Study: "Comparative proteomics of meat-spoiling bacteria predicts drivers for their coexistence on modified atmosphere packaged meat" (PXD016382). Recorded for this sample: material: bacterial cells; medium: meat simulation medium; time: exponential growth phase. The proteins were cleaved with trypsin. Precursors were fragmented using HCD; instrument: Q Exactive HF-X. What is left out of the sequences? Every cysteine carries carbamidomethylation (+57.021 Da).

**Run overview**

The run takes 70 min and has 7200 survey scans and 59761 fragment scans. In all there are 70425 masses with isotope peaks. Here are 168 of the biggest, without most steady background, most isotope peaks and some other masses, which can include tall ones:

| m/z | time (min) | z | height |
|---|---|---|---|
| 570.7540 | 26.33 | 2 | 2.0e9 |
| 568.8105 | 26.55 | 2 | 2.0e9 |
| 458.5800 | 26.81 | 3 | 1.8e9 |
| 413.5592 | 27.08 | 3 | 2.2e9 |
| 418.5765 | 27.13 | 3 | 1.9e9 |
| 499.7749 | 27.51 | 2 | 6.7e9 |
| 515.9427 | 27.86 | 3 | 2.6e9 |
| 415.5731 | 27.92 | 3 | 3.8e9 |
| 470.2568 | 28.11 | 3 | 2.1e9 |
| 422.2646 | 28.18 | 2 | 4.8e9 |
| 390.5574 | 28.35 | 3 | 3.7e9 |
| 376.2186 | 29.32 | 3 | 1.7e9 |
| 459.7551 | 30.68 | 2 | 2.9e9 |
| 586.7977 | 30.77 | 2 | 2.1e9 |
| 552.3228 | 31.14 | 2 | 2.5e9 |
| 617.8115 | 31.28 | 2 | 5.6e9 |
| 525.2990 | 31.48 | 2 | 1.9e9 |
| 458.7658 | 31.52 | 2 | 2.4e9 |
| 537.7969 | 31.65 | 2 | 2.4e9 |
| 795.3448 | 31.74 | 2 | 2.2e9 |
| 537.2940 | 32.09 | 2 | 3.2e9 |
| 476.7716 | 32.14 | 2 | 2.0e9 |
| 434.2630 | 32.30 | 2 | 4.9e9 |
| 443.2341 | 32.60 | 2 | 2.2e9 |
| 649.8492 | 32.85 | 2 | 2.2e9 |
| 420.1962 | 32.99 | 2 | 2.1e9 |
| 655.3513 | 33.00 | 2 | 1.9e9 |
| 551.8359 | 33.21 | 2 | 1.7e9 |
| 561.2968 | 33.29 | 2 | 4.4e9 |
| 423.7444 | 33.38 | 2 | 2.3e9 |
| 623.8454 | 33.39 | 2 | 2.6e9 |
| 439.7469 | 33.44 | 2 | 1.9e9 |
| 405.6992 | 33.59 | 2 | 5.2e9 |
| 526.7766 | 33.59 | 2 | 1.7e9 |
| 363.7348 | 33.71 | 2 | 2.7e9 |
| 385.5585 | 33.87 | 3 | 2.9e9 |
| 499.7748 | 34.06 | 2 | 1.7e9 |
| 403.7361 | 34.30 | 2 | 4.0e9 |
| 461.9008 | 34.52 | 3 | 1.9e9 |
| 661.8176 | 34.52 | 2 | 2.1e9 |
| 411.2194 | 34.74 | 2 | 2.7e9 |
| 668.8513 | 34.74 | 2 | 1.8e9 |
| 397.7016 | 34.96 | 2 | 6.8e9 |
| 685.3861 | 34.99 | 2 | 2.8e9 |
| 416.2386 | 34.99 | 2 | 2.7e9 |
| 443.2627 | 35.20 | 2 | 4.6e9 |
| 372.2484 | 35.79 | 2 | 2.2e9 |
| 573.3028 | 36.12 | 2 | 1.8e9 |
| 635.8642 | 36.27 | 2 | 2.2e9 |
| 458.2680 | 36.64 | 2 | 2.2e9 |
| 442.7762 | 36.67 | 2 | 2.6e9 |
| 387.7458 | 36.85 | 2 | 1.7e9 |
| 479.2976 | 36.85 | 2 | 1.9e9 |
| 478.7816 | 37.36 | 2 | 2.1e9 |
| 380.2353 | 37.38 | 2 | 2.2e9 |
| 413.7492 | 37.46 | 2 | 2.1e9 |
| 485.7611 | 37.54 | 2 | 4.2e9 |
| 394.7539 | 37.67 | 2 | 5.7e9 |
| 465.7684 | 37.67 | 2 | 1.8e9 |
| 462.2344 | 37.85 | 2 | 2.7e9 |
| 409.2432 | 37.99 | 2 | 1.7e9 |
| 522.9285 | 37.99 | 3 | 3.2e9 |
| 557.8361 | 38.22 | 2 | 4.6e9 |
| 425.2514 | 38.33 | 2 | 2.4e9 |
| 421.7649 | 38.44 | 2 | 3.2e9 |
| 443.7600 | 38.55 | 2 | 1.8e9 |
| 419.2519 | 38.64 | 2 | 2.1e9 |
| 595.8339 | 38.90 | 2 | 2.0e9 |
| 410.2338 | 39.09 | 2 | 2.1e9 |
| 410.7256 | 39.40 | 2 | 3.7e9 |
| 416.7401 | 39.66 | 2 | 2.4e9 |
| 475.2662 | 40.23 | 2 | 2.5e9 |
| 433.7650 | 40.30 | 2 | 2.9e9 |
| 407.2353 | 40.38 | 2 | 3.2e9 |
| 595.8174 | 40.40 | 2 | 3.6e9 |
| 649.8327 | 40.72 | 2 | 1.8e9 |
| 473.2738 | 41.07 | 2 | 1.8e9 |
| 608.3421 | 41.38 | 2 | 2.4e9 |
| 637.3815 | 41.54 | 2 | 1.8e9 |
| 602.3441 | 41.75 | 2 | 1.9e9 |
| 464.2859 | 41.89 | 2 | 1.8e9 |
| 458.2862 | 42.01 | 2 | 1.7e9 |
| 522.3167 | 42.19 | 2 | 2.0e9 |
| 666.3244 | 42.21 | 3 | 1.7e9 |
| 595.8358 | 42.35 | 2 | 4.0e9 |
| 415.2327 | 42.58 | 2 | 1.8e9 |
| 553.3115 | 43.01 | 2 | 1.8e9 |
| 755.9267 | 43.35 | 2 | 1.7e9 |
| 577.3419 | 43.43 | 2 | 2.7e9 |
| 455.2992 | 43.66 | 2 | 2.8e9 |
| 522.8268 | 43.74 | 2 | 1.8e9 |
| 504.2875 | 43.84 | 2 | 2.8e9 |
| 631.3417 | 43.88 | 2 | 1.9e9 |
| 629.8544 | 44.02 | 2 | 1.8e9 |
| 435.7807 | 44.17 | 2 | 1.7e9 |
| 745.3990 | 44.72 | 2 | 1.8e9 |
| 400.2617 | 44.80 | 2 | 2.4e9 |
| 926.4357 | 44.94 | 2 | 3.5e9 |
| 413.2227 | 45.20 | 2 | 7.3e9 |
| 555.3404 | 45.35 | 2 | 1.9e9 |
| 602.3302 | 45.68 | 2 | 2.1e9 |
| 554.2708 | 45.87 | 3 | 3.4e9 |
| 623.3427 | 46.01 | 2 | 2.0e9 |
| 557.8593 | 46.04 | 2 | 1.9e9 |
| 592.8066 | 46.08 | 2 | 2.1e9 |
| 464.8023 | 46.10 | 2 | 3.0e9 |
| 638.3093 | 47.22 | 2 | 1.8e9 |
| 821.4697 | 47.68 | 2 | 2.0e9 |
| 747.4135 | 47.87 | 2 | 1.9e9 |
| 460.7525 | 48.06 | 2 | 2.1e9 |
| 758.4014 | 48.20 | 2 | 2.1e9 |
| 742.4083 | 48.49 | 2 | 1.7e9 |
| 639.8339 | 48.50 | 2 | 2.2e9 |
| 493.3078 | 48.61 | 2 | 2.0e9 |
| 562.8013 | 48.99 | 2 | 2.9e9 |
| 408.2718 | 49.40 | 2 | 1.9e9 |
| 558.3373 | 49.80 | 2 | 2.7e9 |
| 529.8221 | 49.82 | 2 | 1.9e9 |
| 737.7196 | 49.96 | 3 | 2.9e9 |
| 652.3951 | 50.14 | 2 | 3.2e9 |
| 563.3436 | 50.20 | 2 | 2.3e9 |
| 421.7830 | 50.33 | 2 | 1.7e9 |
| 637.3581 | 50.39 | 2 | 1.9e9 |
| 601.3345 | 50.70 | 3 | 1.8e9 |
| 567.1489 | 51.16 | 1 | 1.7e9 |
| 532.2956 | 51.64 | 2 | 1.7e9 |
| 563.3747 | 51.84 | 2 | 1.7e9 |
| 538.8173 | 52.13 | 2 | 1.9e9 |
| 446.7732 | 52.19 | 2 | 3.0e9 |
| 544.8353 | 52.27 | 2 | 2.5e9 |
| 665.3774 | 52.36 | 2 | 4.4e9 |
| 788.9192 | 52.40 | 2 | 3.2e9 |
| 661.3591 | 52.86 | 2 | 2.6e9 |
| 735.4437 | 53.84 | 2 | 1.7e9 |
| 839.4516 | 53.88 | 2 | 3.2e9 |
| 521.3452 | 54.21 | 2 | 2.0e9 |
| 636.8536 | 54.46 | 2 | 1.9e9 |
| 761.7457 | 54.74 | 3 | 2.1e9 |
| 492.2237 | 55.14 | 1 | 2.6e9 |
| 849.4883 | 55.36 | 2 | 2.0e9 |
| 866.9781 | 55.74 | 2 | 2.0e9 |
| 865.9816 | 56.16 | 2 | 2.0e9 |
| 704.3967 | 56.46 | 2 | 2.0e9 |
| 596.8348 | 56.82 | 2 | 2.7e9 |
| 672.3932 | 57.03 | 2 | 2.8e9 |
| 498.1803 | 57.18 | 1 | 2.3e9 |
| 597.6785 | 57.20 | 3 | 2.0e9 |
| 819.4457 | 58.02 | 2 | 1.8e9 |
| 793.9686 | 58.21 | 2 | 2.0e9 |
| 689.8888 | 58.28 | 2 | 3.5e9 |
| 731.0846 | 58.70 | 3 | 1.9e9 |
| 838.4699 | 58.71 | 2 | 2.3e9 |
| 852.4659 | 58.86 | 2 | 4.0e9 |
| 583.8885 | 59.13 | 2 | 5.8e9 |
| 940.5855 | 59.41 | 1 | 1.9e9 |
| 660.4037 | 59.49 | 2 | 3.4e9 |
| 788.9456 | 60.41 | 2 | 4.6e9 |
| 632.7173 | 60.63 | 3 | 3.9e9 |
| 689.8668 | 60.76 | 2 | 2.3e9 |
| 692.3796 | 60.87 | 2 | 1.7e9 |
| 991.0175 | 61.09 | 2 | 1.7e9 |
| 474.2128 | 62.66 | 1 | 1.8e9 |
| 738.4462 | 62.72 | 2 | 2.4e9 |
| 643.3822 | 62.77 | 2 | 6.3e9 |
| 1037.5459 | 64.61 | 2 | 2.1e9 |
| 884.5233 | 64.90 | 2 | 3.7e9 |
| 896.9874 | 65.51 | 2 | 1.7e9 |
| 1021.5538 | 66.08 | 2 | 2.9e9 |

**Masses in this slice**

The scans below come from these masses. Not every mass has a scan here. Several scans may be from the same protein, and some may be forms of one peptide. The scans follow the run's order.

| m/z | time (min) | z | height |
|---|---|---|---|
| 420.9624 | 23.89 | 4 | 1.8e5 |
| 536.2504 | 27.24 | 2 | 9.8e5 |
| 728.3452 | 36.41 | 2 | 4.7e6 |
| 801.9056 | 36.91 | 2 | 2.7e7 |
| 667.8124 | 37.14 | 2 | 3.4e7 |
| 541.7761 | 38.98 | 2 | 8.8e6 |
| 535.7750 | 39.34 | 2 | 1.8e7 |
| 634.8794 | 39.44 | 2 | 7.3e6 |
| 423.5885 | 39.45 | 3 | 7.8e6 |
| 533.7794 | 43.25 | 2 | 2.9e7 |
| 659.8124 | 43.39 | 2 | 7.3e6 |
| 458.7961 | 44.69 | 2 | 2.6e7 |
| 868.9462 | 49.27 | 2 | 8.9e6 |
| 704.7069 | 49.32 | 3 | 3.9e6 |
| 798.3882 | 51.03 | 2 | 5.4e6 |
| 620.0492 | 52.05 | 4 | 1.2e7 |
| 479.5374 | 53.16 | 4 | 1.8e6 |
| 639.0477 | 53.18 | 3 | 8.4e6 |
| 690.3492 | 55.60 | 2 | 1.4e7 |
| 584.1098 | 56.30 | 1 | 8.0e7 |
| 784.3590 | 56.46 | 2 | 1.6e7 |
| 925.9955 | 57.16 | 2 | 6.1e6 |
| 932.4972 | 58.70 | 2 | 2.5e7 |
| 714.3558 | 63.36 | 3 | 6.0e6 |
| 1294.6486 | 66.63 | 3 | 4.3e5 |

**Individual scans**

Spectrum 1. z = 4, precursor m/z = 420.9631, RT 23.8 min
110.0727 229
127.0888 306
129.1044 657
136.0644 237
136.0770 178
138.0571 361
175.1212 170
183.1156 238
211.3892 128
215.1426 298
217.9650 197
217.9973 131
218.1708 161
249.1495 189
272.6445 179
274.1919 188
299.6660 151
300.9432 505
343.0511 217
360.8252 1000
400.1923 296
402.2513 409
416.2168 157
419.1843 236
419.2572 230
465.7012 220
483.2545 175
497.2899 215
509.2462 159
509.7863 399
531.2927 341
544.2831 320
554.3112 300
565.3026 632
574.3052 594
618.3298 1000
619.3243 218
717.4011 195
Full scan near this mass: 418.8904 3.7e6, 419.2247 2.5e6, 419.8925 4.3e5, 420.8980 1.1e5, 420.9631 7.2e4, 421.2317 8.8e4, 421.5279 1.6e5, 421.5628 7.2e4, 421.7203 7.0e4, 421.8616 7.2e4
Call: no confident match

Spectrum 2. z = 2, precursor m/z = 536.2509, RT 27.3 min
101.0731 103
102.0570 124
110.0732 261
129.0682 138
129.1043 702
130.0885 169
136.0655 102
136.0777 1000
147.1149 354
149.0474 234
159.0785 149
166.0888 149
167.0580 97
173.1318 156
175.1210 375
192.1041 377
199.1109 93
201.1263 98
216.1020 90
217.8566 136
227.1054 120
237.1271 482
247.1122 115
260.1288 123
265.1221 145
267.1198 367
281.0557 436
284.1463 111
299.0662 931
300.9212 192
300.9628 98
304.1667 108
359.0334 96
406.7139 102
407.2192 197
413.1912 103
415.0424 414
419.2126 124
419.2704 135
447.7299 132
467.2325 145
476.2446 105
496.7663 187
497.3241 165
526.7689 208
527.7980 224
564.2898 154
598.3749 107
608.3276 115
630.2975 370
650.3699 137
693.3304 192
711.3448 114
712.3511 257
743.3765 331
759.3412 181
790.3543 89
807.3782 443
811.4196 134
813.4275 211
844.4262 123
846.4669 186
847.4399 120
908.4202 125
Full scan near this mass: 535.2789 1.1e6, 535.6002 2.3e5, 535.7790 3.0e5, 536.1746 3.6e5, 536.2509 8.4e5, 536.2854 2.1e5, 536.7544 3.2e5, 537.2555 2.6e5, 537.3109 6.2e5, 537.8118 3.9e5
Call: YTNEEM[Oxidation]IR 99%
Source protein: Putative TetR family transcriptional regulator (BTBSAS_140061, A0A1D2KRU2)
Ion assignments: 175.1210: y(1) | 564.2898: y(4) | 693.3304: y(5) | 807.3782: y(6) | 908.4202: y(7) | 265.1221: b(2) | 743.3765: y(6)-CH4SO | 790.3543: y(6)-NH3 | 844.4262: y(7)-CH4SO | 247.1122: b(2)-H2O | 237.1271: a(2) | 102.0570: imm E | 136.0777: imm Y

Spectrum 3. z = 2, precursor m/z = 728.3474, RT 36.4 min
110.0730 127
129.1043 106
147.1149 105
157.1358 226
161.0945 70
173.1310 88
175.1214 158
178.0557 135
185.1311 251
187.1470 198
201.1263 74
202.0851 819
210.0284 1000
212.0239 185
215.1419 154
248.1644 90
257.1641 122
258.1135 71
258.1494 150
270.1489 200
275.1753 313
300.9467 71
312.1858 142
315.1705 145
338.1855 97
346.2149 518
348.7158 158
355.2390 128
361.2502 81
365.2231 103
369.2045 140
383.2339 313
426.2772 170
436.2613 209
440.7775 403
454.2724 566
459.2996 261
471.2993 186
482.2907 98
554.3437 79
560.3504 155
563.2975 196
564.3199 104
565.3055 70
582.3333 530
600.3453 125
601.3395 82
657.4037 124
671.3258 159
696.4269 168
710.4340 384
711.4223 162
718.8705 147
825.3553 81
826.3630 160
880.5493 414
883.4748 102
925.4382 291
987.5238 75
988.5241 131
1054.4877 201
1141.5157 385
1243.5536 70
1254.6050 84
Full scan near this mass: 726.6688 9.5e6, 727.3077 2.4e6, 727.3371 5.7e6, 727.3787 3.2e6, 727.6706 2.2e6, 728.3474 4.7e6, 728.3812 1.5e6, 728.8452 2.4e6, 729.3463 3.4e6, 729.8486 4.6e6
Call: SNLSEGDNDYLTK 99%
Source protein: Putative TetR family transcriptional regulator (BTBSAS_140061, A0A1D2KRU2)
Ion assignments: 147.1149: y(1) | 248.1644: y(2) | 361.2502: y(3) | 925.4382: y(8) | 1054.4877: y(9) | 1141.5157: y(10) | 1254.6050: y(11) | 202.0851: b(2) | 315.1705: b(3) | 129.1043: y(1)-H2O

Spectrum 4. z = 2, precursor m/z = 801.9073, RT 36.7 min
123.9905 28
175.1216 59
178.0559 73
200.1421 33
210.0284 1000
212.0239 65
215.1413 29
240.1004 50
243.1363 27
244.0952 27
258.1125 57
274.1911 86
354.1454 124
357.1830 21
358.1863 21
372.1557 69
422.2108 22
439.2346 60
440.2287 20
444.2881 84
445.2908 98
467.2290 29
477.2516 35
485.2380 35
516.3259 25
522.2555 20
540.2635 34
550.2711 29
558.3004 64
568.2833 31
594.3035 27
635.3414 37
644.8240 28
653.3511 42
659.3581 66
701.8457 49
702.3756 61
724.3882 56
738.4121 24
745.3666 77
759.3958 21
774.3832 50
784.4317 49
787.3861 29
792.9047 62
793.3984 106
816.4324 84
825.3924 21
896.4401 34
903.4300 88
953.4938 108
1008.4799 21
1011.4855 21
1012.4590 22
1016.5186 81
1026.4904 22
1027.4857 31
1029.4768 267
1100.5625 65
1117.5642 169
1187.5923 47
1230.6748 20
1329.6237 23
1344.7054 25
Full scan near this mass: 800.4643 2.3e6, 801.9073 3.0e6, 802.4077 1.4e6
Call: ISNTSFHNGEIEVR 99%
Source protein: 3-keto-disaccharide hydrolase domain-containing protein (CNY62_00800, A0A291KJ21)
Ion assignments: 175.1216: y(1) | 274.1911: y(2) | 516.3259: y(4) | 816.4324: y(7) | 953.4938: y(8) | 477.2516: y(8)++ | 1100.5625: y(9) | 1187.5923: y(10) | 594.3035: y(10)++ | 644.8240: y(11)++ | 701.8457: y(12)++ | 745.3666: y(13)++ | 787.3861: b(7) | 1329.6237: b(12) | 485.2380: b(5)-H2O | 792.9047: precursor-H2O++ | 793.3984: precursor-NH3++
Looks chimeric with: EQNITLEDTPQGTR [z=2] - 258.1125: b(2) | 372.1557: b(3) | 659.3581: y(6) | 774.3832: y(7) | 903.4300: y(8) | 1016.5186: y(9) | 1117.5642: y(10)

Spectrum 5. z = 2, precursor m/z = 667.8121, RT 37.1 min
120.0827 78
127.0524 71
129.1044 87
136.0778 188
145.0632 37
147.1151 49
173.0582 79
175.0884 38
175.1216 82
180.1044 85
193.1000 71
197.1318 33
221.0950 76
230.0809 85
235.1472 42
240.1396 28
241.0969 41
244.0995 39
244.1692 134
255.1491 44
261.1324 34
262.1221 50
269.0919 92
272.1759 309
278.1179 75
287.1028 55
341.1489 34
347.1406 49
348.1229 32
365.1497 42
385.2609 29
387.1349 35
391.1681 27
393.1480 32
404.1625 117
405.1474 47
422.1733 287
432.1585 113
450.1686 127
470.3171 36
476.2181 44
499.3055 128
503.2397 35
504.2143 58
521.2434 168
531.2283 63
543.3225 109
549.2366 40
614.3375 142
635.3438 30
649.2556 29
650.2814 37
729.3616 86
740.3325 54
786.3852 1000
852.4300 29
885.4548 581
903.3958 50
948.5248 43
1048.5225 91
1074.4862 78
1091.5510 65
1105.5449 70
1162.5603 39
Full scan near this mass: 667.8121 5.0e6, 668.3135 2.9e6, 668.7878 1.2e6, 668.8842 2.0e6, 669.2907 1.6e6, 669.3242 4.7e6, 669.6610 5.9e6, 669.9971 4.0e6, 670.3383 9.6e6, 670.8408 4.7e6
Call: LM[Oxidation]SFDENTYAK 60%
Source protein: 3-keto-disaccharide hydrolase domain-containing protein (CNY62_00800, A0A291KJ21), if the peptide is right
Ion assignments: 147.1151: y(1) | 1074.4862: y(9) | 120.0827: imm F | 136.0778: imm Y

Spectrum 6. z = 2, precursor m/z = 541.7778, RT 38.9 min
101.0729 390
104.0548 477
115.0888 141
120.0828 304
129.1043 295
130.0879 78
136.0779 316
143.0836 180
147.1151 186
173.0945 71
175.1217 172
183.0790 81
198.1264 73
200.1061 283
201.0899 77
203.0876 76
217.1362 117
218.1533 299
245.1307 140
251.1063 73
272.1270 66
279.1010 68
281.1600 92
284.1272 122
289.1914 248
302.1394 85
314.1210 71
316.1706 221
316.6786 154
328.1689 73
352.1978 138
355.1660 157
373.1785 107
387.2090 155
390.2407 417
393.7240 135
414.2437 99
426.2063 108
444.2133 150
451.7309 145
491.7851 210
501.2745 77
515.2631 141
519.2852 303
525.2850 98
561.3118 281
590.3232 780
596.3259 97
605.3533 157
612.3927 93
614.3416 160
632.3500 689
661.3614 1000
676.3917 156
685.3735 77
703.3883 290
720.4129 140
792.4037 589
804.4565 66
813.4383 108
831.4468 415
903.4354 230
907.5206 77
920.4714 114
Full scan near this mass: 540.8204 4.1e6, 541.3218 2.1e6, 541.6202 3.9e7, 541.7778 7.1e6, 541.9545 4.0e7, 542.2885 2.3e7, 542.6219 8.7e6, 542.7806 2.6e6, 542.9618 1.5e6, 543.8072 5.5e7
Call: YDQAGLM[Oxidation]LR 90%
Source protein: DUF1349 domain-containing protein (CNY62_05035, A0A1D2LBB2)
Ion assignments: 175.1217: y(1) | 605.3533: y(5) | 676.3917: y(6) | 279.1010: b(2) | 451.7309: y(8)-NH3++ | 251.1063: a(2) | 104.0548: imm M | 136.0779: imm Y

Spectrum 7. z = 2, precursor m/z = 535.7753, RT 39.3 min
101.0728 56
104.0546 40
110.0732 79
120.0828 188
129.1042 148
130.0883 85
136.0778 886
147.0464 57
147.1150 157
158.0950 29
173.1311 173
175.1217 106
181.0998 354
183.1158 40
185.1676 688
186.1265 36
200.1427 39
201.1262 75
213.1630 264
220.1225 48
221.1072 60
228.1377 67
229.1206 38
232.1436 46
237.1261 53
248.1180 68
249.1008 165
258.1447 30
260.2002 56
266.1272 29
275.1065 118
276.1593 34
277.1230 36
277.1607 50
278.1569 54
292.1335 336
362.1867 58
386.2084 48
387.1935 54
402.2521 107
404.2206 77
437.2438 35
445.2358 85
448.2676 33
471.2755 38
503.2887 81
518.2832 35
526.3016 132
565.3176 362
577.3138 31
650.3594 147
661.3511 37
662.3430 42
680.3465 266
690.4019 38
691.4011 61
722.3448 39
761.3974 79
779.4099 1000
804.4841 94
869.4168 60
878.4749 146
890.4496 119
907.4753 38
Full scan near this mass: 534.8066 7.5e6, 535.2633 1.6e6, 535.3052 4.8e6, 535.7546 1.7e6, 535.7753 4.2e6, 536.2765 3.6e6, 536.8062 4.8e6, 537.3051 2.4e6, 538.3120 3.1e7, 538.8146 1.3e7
Call: YQVDYGIGR 99%
Source protein: GTP cyclohydrolase 1 type 2 homolog (BTBSAS_230030, A0A2X0Q454)
Ion assignments: 175.1217: y(1) | 232.1436: y(2) | 402.2521: y(4) | 565.3176: y(5) | 680.3465: y(6) | 779.4099: y(7) | 907.4753: y(8) | 292.1335: b(2) | 158.0950: y(1)-NH3 | 890.4496: y(8)-NH3 | 445.2358: y(8)-H2O++ | 275.1065: b(2)-NH3 | 200.1427: int QV-CO | 228.1377: int QV | 101.0728: imm Q | 136.0778: imm Y

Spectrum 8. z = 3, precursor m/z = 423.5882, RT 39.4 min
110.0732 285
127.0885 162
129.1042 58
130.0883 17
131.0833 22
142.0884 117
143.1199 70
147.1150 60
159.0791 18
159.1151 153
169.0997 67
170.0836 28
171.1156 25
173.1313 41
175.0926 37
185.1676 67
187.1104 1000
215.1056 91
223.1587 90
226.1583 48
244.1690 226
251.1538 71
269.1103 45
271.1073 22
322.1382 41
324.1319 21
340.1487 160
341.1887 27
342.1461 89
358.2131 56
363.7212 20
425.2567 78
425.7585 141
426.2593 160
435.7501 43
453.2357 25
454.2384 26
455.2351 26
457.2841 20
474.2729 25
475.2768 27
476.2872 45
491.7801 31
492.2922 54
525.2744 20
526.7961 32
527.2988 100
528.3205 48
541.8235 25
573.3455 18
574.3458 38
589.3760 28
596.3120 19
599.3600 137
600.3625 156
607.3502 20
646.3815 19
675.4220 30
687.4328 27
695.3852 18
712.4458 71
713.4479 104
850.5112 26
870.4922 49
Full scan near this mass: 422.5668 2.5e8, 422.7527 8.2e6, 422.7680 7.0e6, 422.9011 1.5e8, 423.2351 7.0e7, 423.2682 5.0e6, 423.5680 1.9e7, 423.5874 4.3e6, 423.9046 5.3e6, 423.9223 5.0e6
Call: SVVISGHIITSR 99%
Source protein: DJ-1 family protein (BTBSAS_160024, A0A1D2LN42)
Ion assignments: 476.2872: y(4) | 589.3760: y(5) | 363.7212: y(6)++ | 870.4922: y(8) | 435.7501: y(8)++ | 492.2922: y(9)++ | 541.8235: y(10)++ | 187.1104: b(2) | 169.0997: b(2)-H2O | 159.1151: a(2) | 110.0732: imm H
Looks chimeric with: DVAMHIAAVNPK [z=3] - 147.1150: y(1) | 215.1056: b(2) | 244.1690: y(2) | 358.2131: y(3) | 457.2841: y(4) | 528.3205: y(5) | 599.3600: y(6) | 712.4458: y(7)

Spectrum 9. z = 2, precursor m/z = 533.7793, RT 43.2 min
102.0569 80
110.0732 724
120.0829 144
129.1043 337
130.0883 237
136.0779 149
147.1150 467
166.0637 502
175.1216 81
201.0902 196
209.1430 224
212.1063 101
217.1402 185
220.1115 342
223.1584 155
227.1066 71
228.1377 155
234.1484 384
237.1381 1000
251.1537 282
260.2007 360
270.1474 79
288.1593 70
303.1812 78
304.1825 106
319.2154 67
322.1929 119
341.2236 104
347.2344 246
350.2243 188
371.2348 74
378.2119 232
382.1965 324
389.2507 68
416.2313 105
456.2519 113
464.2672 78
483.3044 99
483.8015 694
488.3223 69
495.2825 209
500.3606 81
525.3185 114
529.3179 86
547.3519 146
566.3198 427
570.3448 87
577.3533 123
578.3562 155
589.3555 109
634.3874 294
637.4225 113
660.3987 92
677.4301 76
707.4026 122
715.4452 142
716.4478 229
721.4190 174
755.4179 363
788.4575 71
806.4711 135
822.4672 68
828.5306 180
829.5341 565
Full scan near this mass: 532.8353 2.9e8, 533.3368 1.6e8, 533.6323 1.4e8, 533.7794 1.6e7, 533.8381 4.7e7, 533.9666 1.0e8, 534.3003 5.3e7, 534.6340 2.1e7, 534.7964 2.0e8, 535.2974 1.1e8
Relative to scan 6, the neutral mass is about 16.00 Da lighter. Recurring here: scan 6's y(1). Moved by the same mass: scan 6's y(5) to 589.3555, y(6) to 660.3987.
Call: YDQAGLMLR 90%
Source protein: DUF1349 domain-containing protein (CNY62_05035, A0A1D2LBB2)
Ion assignments: 175.1216: y(1) | 589.3555: y(5) | 660.3987: y(6) | 788.4575: y(7) | 136.0779: imm Y

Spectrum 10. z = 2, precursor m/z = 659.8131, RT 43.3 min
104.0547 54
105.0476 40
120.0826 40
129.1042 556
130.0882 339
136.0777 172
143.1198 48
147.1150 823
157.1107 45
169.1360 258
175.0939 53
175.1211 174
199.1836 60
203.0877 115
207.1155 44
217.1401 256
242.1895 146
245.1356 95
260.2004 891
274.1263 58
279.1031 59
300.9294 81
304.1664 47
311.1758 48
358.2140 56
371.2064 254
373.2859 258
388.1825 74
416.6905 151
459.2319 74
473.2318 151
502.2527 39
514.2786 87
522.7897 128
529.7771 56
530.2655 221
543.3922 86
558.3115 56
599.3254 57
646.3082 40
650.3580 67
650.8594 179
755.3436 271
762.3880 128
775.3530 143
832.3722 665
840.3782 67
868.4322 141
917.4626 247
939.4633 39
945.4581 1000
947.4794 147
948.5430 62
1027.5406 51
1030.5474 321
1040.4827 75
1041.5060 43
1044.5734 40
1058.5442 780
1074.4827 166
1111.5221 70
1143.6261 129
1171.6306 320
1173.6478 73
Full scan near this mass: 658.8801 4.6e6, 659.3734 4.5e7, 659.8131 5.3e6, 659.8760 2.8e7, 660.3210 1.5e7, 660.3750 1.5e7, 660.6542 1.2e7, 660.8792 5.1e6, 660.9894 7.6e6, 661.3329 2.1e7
Call: LMSFDENTYAK 90%
Source protein: 3-keto-disaccharide hydrolase domain-containing protein (CNY62_00800, A0A291KJ21)
Ion assignments: 147.1150: y(1) | 840.3782: y(7) | 1074.4827: y(9) | 245.1356: b(2) | 130.0882: y(1)-NH3 | 217.1401: a(2) | 304.1664: a(3) | 104.0547: imm M | 120.0826: imm F | 136.0777: imm Y

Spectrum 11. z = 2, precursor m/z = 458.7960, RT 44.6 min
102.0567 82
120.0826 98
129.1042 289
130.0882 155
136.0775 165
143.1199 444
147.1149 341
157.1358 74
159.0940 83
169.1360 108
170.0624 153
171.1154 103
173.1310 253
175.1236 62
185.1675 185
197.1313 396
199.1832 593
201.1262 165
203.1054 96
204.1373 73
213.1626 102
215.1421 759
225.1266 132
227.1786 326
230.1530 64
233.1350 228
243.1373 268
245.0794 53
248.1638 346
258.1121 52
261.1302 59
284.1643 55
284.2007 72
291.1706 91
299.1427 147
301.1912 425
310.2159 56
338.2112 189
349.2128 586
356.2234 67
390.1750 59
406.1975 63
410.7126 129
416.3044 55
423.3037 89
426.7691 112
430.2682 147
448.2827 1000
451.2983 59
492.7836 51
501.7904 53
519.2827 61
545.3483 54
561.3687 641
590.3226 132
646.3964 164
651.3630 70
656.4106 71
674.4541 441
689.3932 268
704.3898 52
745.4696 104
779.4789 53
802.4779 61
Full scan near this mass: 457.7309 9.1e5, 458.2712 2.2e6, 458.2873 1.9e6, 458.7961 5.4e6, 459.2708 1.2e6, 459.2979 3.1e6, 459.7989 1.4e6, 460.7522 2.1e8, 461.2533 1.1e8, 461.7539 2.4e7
Call: ELLIVTTK 99%
Source protein: DUF1349 domain-containing protein (CNY62_05035, A0A1D2LBB2)
Ion assignments: 147.1149: y(1) | 248.1638: y(2) | 349.2128: y(3) | 448.2827: y(4) | 561.3687: y(5) | 674.4541: y(6) | 243.1373: b(2) | 356.2234: b(3) | 129.1042: y(1)-H2O | 130.0882: y(1)-NH3 | 230.1530: y(2)-H2O | 430.2682: y(4)-H2O | 225.1266: b(2)-H2O | 338.2112: b(3)-H2O | 451.2983: b(4)-H2O | 102.0567: a(1) | 215.1421: a(2) | 173.1310: int VT-CO | 185.1675: int IV-CO | 199.1832: int LL-CO | 201.1262: int VT | 203.1054: int TT | 213.1626: int IV | 227.1786: int LL

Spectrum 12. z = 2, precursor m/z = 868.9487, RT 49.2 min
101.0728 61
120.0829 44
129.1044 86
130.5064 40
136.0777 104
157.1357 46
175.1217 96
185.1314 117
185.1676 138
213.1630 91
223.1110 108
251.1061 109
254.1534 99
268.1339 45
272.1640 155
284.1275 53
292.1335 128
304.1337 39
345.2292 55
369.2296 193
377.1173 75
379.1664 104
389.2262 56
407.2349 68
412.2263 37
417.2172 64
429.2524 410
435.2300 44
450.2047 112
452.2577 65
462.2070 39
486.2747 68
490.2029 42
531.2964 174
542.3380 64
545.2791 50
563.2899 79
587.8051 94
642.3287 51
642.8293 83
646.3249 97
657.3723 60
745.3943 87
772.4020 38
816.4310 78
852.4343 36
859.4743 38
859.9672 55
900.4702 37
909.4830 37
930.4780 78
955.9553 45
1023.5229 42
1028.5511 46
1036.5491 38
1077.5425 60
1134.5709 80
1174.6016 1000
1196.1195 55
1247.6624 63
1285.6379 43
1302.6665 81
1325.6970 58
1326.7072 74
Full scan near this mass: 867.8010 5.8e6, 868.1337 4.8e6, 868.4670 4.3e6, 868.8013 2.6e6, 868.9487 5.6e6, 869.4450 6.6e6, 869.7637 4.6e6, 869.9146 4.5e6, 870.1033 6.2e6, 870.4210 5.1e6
Call: IASYQPFNAVDGEGIR 99%
Source protein: Anaerobic ribonucleoside-triphosphate reductase-activating protein (nrdG, A0A1D2LJR9)
Ion assignments: 175.1217: y(1) | 345.2292: y(3) | 531.2964: y(5) | 646.3249: y(6) | 745.3943: y(7) | 816.4310: y(8) | 930.4780: y(9) | 1077.5425: y(10) | 1174.6016: y(11) | 587.8051: y(11)++ | 1302.6665: y(12) | 185.1314: b(2) | 272.1640: b(3) | 435.2300: b(4) | 563.2899: b(5) | 1285.6379: y(12)-NH3 | 642.8293: y(12)-H2O++ | 254.1534: b(3)-H2O | 417.2172: b(4)-H2O | 545.2791: b(5)-H2O | 642.3287: b(6)-H2O | 157.1357: a(2) | 407.2349: a(4) | 223.1110: int SY-CO | 251.1061: int SY | 292.1335: int YQ | 379.1664: int SYQ | 450.2047: int ASYQ | 101.0728: imm Q | 120.0829: imm F | 136.0777: imm Y

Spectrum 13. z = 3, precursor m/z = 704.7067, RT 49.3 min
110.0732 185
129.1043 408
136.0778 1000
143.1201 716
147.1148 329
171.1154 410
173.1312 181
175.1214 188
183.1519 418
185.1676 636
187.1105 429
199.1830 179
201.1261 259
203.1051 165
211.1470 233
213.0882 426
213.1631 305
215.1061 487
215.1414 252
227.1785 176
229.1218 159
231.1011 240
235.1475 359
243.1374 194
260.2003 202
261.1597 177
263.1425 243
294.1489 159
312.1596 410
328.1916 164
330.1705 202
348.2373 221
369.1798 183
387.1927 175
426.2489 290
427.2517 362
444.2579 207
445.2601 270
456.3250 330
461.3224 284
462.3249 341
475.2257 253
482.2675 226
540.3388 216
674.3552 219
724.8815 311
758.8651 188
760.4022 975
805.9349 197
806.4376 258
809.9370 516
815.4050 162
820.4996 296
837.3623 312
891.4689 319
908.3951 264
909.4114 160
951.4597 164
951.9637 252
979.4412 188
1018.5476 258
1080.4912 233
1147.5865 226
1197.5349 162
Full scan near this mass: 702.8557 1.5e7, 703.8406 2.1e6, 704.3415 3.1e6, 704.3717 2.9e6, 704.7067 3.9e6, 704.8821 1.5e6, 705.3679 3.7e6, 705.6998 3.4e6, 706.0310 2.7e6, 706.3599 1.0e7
Call: ETVYVATSIEGEKWETIR at M+1 99%
Source protein: DUF1349 domain-containing protein (CNY62_05035, A0A1D2LBB2)
Ion assignments: 175.1214: y(1) | 1018.5476: y(8) | 1147.5865: y(9) | 674.3552: y(11)++ | 724.8815: y(12)++ | 760.4022: y(13)++ | 809.9370: y(14)++ | 891.4689: y(15)++ | 231.1011: b(2) | 330.1705: b(3) | 213.0882: b(2)-H2O | 312.1596: b(3)-H2O | 475.2257: b(4)-H2O | 203.1051: a(2) | 387.1927: int SIEG | 136.0778: imm Y

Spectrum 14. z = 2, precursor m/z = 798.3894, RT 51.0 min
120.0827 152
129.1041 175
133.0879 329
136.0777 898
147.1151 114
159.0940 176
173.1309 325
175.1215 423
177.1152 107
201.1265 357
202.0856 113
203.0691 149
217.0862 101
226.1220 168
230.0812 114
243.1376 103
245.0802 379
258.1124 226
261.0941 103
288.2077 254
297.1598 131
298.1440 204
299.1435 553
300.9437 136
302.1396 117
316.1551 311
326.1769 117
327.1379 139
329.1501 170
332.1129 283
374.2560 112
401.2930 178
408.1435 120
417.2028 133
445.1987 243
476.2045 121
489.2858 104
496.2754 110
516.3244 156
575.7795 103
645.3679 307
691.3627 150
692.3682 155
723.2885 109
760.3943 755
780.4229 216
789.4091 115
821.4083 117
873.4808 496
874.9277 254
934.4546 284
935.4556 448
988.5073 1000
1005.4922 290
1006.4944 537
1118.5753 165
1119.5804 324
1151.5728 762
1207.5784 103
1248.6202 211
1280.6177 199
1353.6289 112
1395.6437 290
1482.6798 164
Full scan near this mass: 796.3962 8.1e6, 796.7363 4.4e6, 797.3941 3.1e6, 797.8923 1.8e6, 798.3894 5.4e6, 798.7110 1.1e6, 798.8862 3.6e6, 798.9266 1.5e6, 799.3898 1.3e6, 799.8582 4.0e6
Call: LSDEYDIDEDIIR 99%
Source protein: Magnesium transporter CorA (CNY62_05600, A0A1D2L4P8)
Ion assignments: 175.1215: y(1) | 288.2077: y(2) | 401.2930: y(3) | 516.3244: y(4) | 645.3679: y(5) | 760.3943: y(6) | 873.4808: y(7) | 988.5073: y(8) | 1151.5728: y(9) | 1280.6177: y(10) | 1395.6437: y(11) | 1482.6798: y(12) | 201.1265: b(2) | 316.1551: b(3) | 445.1987: b(4) | 723.2885: b(6) | 298.1440: b(3)-H2O | 173.1309: a(2) | 417.2028: a(4) | 203.0691: int SD | 217.0862: int DE-CO | 245.0802: int DE | 332.1129: int SDE | 408.1435: int DEY | 136.0777: imm Y
Looks chimeric with: SSTAELANETCAAIR [z=2] - 476.2045: b(5) | 691.3627: y(6) | 934.4546: y(8) | 1005.4922: y(9) | 1118.5753: y(10)

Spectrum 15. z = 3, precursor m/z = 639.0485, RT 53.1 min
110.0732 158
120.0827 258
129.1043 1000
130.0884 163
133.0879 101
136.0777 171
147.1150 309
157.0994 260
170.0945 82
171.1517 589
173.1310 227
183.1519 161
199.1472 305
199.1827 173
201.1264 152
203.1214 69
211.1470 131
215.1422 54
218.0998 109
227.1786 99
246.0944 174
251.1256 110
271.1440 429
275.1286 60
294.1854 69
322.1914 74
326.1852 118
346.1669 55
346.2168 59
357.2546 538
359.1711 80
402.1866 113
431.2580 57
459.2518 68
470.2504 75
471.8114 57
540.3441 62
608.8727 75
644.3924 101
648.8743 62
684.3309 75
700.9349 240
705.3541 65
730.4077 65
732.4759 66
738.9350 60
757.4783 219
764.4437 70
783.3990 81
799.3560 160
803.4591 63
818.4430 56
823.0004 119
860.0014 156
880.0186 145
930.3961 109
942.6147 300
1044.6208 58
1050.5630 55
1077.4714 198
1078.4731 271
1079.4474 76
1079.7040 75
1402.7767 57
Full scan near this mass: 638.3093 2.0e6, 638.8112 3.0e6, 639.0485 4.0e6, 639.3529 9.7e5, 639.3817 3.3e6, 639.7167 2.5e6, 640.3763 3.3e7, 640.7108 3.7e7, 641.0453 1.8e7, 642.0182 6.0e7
Call: GVNMIIAHHPLLYVPIK 99%
Source protein: GTP cyclohydrolase 1 type 2 homolog (BTBSAS_230030, A0A2X0Q454)
Ion assignments: 147.1150: y(1) | 357.2546: y(3) | 732.4759: y(6) | 942.6147: y(8) | 471.8114: y(8)++ | 540.3441: y(9)++ | 608.8727: y(10)++ | 644.3924: y(11)++ | 700.9349: y(12)++ | 757.4783: y(13)++ | 823.0004: y(14)++ | 880.0186: y(15)++ | 157.0994: b(2) | 271.1440: b(3) | 402.1866: b(4) | 648.8743: b(12)++ | 730.4077: b(13)++ | 130.0884: y(1)-NH3 | 818.4430: b(8)-H2O | 129.1043: a(2) | 183.1519: int PL-CO | 199.1827: int II-CO | 211.1470: int PL | 218.0998: int NM-CO | 227.1786: int II | 246.0944: int NM | 275.1286: int HH | 322.1914: int IAH | 346.1669: int AHH | 459.2518: int IAHH | 110.0732: imm H | 136.0777: imm Y
Looks chimeric with: VVFMDSSTDFK [z=2] - 199.1472: b(2) | 294.1854: y(2) | 346.2168: b(3) | 684.3309: y(6) | 799.3560: y(7) | 930.3961: y(8) | 1077.4714: y(9)

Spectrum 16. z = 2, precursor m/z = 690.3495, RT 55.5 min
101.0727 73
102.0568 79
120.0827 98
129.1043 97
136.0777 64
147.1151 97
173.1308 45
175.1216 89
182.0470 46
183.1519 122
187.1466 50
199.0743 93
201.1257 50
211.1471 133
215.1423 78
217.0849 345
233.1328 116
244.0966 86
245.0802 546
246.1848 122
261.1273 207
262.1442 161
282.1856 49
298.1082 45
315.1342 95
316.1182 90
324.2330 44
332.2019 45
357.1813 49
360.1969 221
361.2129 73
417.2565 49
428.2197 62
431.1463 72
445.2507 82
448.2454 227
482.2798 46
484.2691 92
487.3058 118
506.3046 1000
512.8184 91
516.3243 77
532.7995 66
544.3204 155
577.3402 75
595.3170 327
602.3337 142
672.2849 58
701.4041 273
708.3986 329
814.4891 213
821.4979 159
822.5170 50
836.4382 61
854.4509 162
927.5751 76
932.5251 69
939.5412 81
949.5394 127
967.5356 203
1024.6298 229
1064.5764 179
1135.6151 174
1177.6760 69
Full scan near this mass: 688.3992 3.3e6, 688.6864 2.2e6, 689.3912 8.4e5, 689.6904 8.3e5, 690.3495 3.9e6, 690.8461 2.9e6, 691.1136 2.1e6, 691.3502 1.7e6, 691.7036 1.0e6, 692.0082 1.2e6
Call: unknown

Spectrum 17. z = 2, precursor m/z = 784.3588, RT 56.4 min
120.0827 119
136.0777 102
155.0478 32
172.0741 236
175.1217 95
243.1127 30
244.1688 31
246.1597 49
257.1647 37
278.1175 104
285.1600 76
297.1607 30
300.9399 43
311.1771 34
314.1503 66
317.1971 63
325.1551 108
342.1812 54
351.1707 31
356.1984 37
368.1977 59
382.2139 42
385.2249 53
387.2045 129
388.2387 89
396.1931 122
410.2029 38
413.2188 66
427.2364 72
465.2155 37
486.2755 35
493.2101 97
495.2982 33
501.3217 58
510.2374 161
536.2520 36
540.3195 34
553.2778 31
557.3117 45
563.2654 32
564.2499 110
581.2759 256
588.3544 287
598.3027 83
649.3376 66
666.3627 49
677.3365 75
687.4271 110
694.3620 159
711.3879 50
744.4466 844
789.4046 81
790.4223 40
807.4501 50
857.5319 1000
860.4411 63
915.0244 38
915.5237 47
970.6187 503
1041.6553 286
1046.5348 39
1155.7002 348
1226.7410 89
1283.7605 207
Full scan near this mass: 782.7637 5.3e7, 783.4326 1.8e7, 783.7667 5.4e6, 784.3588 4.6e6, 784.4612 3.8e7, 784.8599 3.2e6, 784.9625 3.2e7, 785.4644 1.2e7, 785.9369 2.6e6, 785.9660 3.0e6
Call: DGFSDWATMAVPDR 90%
Source protein: DUF1349 domain-containing protein (CNY62_05035, A0A1D2LBB2)
Ion assignments: 175.1217: y(1) | 387.2045: y(3) | 486.2755: y(4) | 557.3117: y(5) | 789.4046: y(7) | 860.4411: y(8) | 1046.5348: y(9) | 581.2759: y(10)++ | 155.0478: b(2)-H2O | 120.0827: imm F
Looks chimeric with: GNLGANAILGVSIAAAR [z=2] - 172.0741: b(2) | 246.1597: y(2) | 285.1600: b(3) | 317.1971: y(3) | 342.1812: b(4) | 388.2387: y(4) | 413.2188: b(5) | 501.3217: y(5) | 588.3544: y(6) | 598.3027: b(7) | 687.4271: y(7) | 711.3879: b(8) | 744.4466: y(8) | 857.5319: y(9) | 970.6187: y(10) | 1041.6553: y(11) | 1155.7002: y(12) | 1226.7410: y(13) | 1283.7605: y(14)

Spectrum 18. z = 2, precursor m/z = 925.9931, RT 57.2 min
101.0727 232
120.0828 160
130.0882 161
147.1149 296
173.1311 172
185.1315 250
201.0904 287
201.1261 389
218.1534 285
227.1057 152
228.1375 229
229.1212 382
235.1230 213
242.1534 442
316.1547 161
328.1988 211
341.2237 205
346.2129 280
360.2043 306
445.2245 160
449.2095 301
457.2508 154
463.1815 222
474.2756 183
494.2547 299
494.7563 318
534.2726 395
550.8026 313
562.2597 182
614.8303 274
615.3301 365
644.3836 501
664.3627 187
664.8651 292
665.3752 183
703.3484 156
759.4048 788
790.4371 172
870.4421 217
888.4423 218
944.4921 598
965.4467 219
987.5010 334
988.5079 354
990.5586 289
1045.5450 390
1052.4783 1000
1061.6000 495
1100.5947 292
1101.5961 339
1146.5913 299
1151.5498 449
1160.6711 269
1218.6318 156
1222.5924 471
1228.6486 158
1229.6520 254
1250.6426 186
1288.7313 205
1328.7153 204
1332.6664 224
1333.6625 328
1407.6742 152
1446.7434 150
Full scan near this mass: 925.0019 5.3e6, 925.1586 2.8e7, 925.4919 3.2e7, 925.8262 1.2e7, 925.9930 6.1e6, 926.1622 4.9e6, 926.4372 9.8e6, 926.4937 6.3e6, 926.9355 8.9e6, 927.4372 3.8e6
Call: AEFDVQVASLTNDITVK at M+1 90%
Source protein: DJ-1 family protein (BTBSAS_160024, A0A1D2LN42)
Ion assignments: 147.1149: y(1) | 790.4371: y(7) | 990.5586: y(9) | 1061.6000: y(10) | 1160.6711: y(11) | 1288.7313: y(12) | 201.0904: b(2) | 562.2597: b(5) | 130.0882: y(1)-NH3 | 101.0727: imm Q | 120.0828: imm F

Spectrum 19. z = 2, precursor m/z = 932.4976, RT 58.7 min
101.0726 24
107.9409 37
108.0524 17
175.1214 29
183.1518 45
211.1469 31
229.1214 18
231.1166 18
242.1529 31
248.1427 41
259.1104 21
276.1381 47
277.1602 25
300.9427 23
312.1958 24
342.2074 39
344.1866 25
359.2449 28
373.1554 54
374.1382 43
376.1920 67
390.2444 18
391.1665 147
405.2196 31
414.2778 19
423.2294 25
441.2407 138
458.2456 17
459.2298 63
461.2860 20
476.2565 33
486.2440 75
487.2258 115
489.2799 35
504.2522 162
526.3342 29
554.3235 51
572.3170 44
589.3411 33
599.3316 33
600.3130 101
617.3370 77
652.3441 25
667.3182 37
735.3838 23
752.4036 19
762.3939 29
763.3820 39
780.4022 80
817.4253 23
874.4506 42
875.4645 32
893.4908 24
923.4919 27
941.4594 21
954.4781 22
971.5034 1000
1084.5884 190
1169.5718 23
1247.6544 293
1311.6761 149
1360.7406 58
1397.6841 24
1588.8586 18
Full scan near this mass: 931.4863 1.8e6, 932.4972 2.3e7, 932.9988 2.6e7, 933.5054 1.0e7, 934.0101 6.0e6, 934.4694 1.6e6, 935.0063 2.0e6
Call: QFDLIYLPGGGGSAEALR 99%
Source protein: DJ-1 family protein (BTBSAS_160024, A0A1D2LN42)
Ion assignments: 175.1214: y(1) | 359.2449: y(3) | 817.4253: y(9) | 874.4506: y(10) | 971.5034: y(11) | 1084.5884: y(12) | 1247.6544: y(13) | 1360.7406: y(14) | 1588.8586: y(16) | 276.1381: b(2) | 391.1665: b(3) | 504.2522: b(4) | 617.3370: b(5) | 780.4022: b(6) | 893.4908: b(7) | 954.4781: y(11)-NH3 | 259.1104: b(2)-NH3 | 373.1554: b(3)-H2O | 374.1382: b(3)-NH3 | 486.2440: b(4)-H2O | 487.2258: b(4)-NH3 | 599.3316: b(5)-H2O | 600.3130: b(5)-NH3 | 762.3939: b(6)-H2O | 763.3820: b(6)-NH3 | 101.0726: a(1) | 248.1427: a(2) | 476.2565: a(4) | 589.3411: a(5) | 752.4036: a(6) | 923.4919: precursor-H2O++ | 183.1518: int LP-CO | 211.1469: int LP | 229.1214: int DL | 277.1602: int IY | 342.2074: int DLI | 376.1920: int FDL | 390.2444: int LIY | 489.2799: int FDLI

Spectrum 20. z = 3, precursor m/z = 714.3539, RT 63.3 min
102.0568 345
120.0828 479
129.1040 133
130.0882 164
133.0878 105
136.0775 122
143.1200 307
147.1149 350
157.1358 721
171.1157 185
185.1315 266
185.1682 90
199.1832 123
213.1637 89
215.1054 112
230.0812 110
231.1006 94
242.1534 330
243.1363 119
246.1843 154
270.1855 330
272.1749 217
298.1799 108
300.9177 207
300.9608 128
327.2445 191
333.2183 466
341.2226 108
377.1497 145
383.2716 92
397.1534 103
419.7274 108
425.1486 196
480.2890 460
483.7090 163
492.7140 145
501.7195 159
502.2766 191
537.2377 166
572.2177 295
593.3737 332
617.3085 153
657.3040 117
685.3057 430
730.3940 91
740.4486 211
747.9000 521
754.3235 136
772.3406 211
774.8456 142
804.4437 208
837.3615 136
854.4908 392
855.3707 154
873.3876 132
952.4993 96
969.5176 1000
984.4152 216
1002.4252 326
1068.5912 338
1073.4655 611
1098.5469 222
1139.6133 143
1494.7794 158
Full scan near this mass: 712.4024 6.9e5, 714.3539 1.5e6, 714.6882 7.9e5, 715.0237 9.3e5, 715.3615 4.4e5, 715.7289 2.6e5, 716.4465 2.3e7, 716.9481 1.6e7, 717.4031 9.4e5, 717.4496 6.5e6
Call: DDGHFLSTEAVDNFLFSVK 99%
Source protein: DUF1349 domain-containing protein (CNY62_05035, A0A1D2LBB2)
Ion assignments: 147.1149: y(1) | 246.1843: y(2) | 333.2183: y(3) | 480.2890: y(4) | 593.3737: y(5) | 740.4486: y(6) | 854.4908: y(7) | 969.5176: y(8) | 1068.5912: y(9) | 425.1486: b(4) | 572.2177: b(5) | 685.3057: b(6) | 772.3406: b(7) | 873.3876: b(8) | 1002.4252: b(9) | 501.7195: b(9)++ | 1073.4655: b(10) | 537.2377: b(10)++ | 774.8456: b(14)++ | 129.1040: y(1)-H2O | 130.0882: y(1)-NH3 | 952.4993: y(8)-NH3 | 754.3235: b(7)-H2O | 855.3707: b(8)-H2O | 984.4152: b(9)-H2O | 492.7140: b(9)-H2O++ | 397.1534: a(4) | 143.1200: int AV-CO | 171.1157: int AV | 215.1054: int VD | 230.0812: int DN | 231.1006: int TE | 377.1497: int DNF | 102.0568: imm E | 120.0828: imm F

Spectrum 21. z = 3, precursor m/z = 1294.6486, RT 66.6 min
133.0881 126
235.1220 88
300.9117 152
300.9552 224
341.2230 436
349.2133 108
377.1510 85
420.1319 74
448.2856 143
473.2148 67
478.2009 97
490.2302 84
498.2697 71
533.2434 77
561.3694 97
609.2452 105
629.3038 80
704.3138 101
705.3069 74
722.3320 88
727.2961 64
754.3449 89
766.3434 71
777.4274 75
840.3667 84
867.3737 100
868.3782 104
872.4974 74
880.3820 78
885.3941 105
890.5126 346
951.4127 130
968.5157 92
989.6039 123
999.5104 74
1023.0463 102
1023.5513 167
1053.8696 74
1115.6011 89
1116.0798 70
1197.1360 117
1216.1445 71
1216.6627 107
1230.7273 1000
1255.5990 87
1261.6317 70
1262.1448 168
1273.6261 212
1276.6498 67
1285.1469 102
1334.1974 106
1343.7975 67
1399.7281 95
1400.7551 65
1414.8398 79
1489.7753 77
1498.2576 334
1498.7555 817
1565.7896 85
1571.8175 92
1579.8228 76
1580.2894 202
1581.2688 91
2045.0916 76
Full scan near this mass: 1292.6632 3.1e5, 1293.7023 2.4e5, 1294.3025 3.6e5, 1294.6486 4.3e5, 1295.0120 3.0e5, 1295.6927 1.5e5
Call: MTFNDLYPTMSWYNAPAEMQVDTEKELLIVTTK at M+2 45%; or MTFNDLYPTMSWYNAPAEMQ[Deamidated]VDTEKELLIVTTK at M+1 20%; or MTFNDLYPTMSWYN[Deamidated]APAEMQVDTEKELLIVTTK at M+1 20%
Source protein: DUF1349 domain-containing protein (CNY62_05035, A0A1D2LBB2)
Ion assignments for the leading candidate: 349.2133: y(3) | 448.2856: y(4) | 561.3694: y(5) | 2045.0916: y(18) | 1023.0463: y(18)++ | 1115.6011: y(20)++ | 1197.1360: y(21)++ | 1498.2576: y(26)++ | 1579.8228: y(27)++ | 609.2452: b(5) | 722.3320: b(6) | 885.3941: b(7) | 1489.7753: y(26)-NH3++ | 704.3138: b(6)-H2O | 705.3069: b(6)-NH3 | 867.3737: b(7)-H2O | 868.3782: b(7)-NH3 | 1023.5513: y(18)++ isotope | 1498.7555: y(26)++ isotope

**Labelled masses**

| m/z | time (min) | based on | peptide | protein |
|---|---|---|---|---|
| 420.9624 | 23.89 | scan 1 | unknown | - |
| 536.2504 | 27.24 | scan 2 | YTNEEM[Oxidation]IR | Putative TetR family transcriptional regulator (A0A1D2KRU2) |
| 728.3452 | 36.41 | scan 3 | SNLSEGDNDYLTK | Putative TetR family transcriptional regulator (A0A1D2KRU2) |
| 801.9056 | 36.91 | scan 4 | ISNTSFHNGEIEVR | 3-keto-disaccharide hydrolase domain-containing protein (A0A291KJ21) |
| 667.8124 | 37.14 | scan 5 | LM[Oxidation]SFDENTYAK (uncertain) | 3-keto-disaccharide hydrolase domain-containing protein (A0A291KJ21), if the peptide is right |
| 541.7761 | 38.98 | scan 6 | YDQAGLM[Oxidation]LR | DUF1349 domain-containing protein (A0A1D2LBB2) |
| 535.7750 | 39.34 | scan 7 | YQVDYGIGR | GTP cyclohydrolase 1 type 2 homolog (A0A2X0Q454) |
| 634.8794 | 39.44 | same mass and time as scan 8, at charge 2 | SVVISGHIITSR | DJ-1 family protein (A0A1D2LN42) |
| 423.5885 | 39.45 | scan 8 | SVVISGHIITSR | DJ-1 family protein (A0A1D2LN42) |
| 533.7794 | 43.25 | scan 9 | YDQAGLMLR | DUF1349 domain-containing protein (A0A1D2LBB2) |
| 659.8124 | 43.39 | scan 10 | LMSFDENTYAK | 3-keto-disaccharide hydrolase domain-containing protein (A0A291KJ21) |
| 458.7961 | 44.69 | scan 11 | ELLIVTTK | DUF1349 domain-containing protein (A0A1D2LBB2) |
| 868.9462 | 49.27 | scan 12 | IASYQPFNAVDGEGIR | nrdG |
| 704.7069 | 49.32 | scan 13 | ETVYVATSIEGEKWETIR at M+1 | DUF1349 domain-containing protein (A0A1D2LBB2) |
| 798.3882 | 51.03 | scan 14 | LSDEYDIDEDIIR | Magnesium transporter CorA (A0A1D2L4P8) |
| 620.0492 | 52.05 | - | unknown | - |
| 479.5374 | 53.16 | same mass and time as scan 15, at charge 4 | GVNMIIAHHPLLYVPIK | GTP cyclohydrolase 1 type 2 homolog (A0A2X0Q454) |
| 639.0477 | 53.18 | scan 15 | GVNMIIAHHPLLYVPIK | GTP cyclohydrolase 1 type 2 homolog (A0A2X0Q454) |
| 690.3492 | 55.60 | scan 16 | unknown | - |
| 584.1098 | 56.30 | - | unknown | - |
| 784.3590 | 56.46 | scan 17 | DGFSDWATMAVPDR | DUF1349 domain-containing protein (A0A1D2LBB2) |
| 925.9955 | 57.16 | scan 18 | AEFDVQVASLTNDITVK at M+1 | DJ-1 family protein (A0A1D2LN42) |
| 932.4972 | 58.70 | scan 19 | QFDLIYLPGGGGSAEALR | DJ-1 family protein (A0A1D2LN42) |
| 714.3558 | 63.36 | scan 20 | DDGHFLSTEAVDNFLFSVK | DUF1349 domain-containing protein (A0A1D2LBB2) |
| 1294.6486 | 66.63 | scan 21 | MTFNDLYPTMSWYNAPAEMQVDTEKELLIVTTK at M+2 (uncertain) | DUF1349 domain-containing protein (A0A1D2LBB2) |

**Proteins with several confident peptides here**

- Scans 2 and 3: 2 peptides of Putative TetR family transcriptional regulator (BTBSAS_140061, A0A1D2KRU2). These scans cover residues 168-175 and 233-245 of its 298 residues.
- Scans 4 and 10: 2 peptides of 3-keto-disaccharide hydrolase domain-containing protein (CNY62_00800, A0A291KJ21). These scans cover residues 29-53 of its 197 residues. Scan 5 may belong here too.
- Scans 6, 9, 11, 13, 17, 20 and 21: 6 peptides of DUF1349 domain-containing protein (CNY62_05035, A0A1D2LBB2). These scans cover residues 1-33, 49-67, 76-84, 112-125 and 137-154 of its 200 residues.
- Scans 7 and 15: 2 peptides of GTP cyclohydrolase 1 type 2 homolog (BTBSAS_230030, A0A2X0Q454). These scans cover residues 58-74 and 133-141 of its 262 residues.
- Scans 8, 18 and 19: 3 peptides of DJ-1 family protein (BTBSAS_160024, A0A1D2LN42). These scans cover residues 27-43, 63-80 and 139-150 of its 182 residues.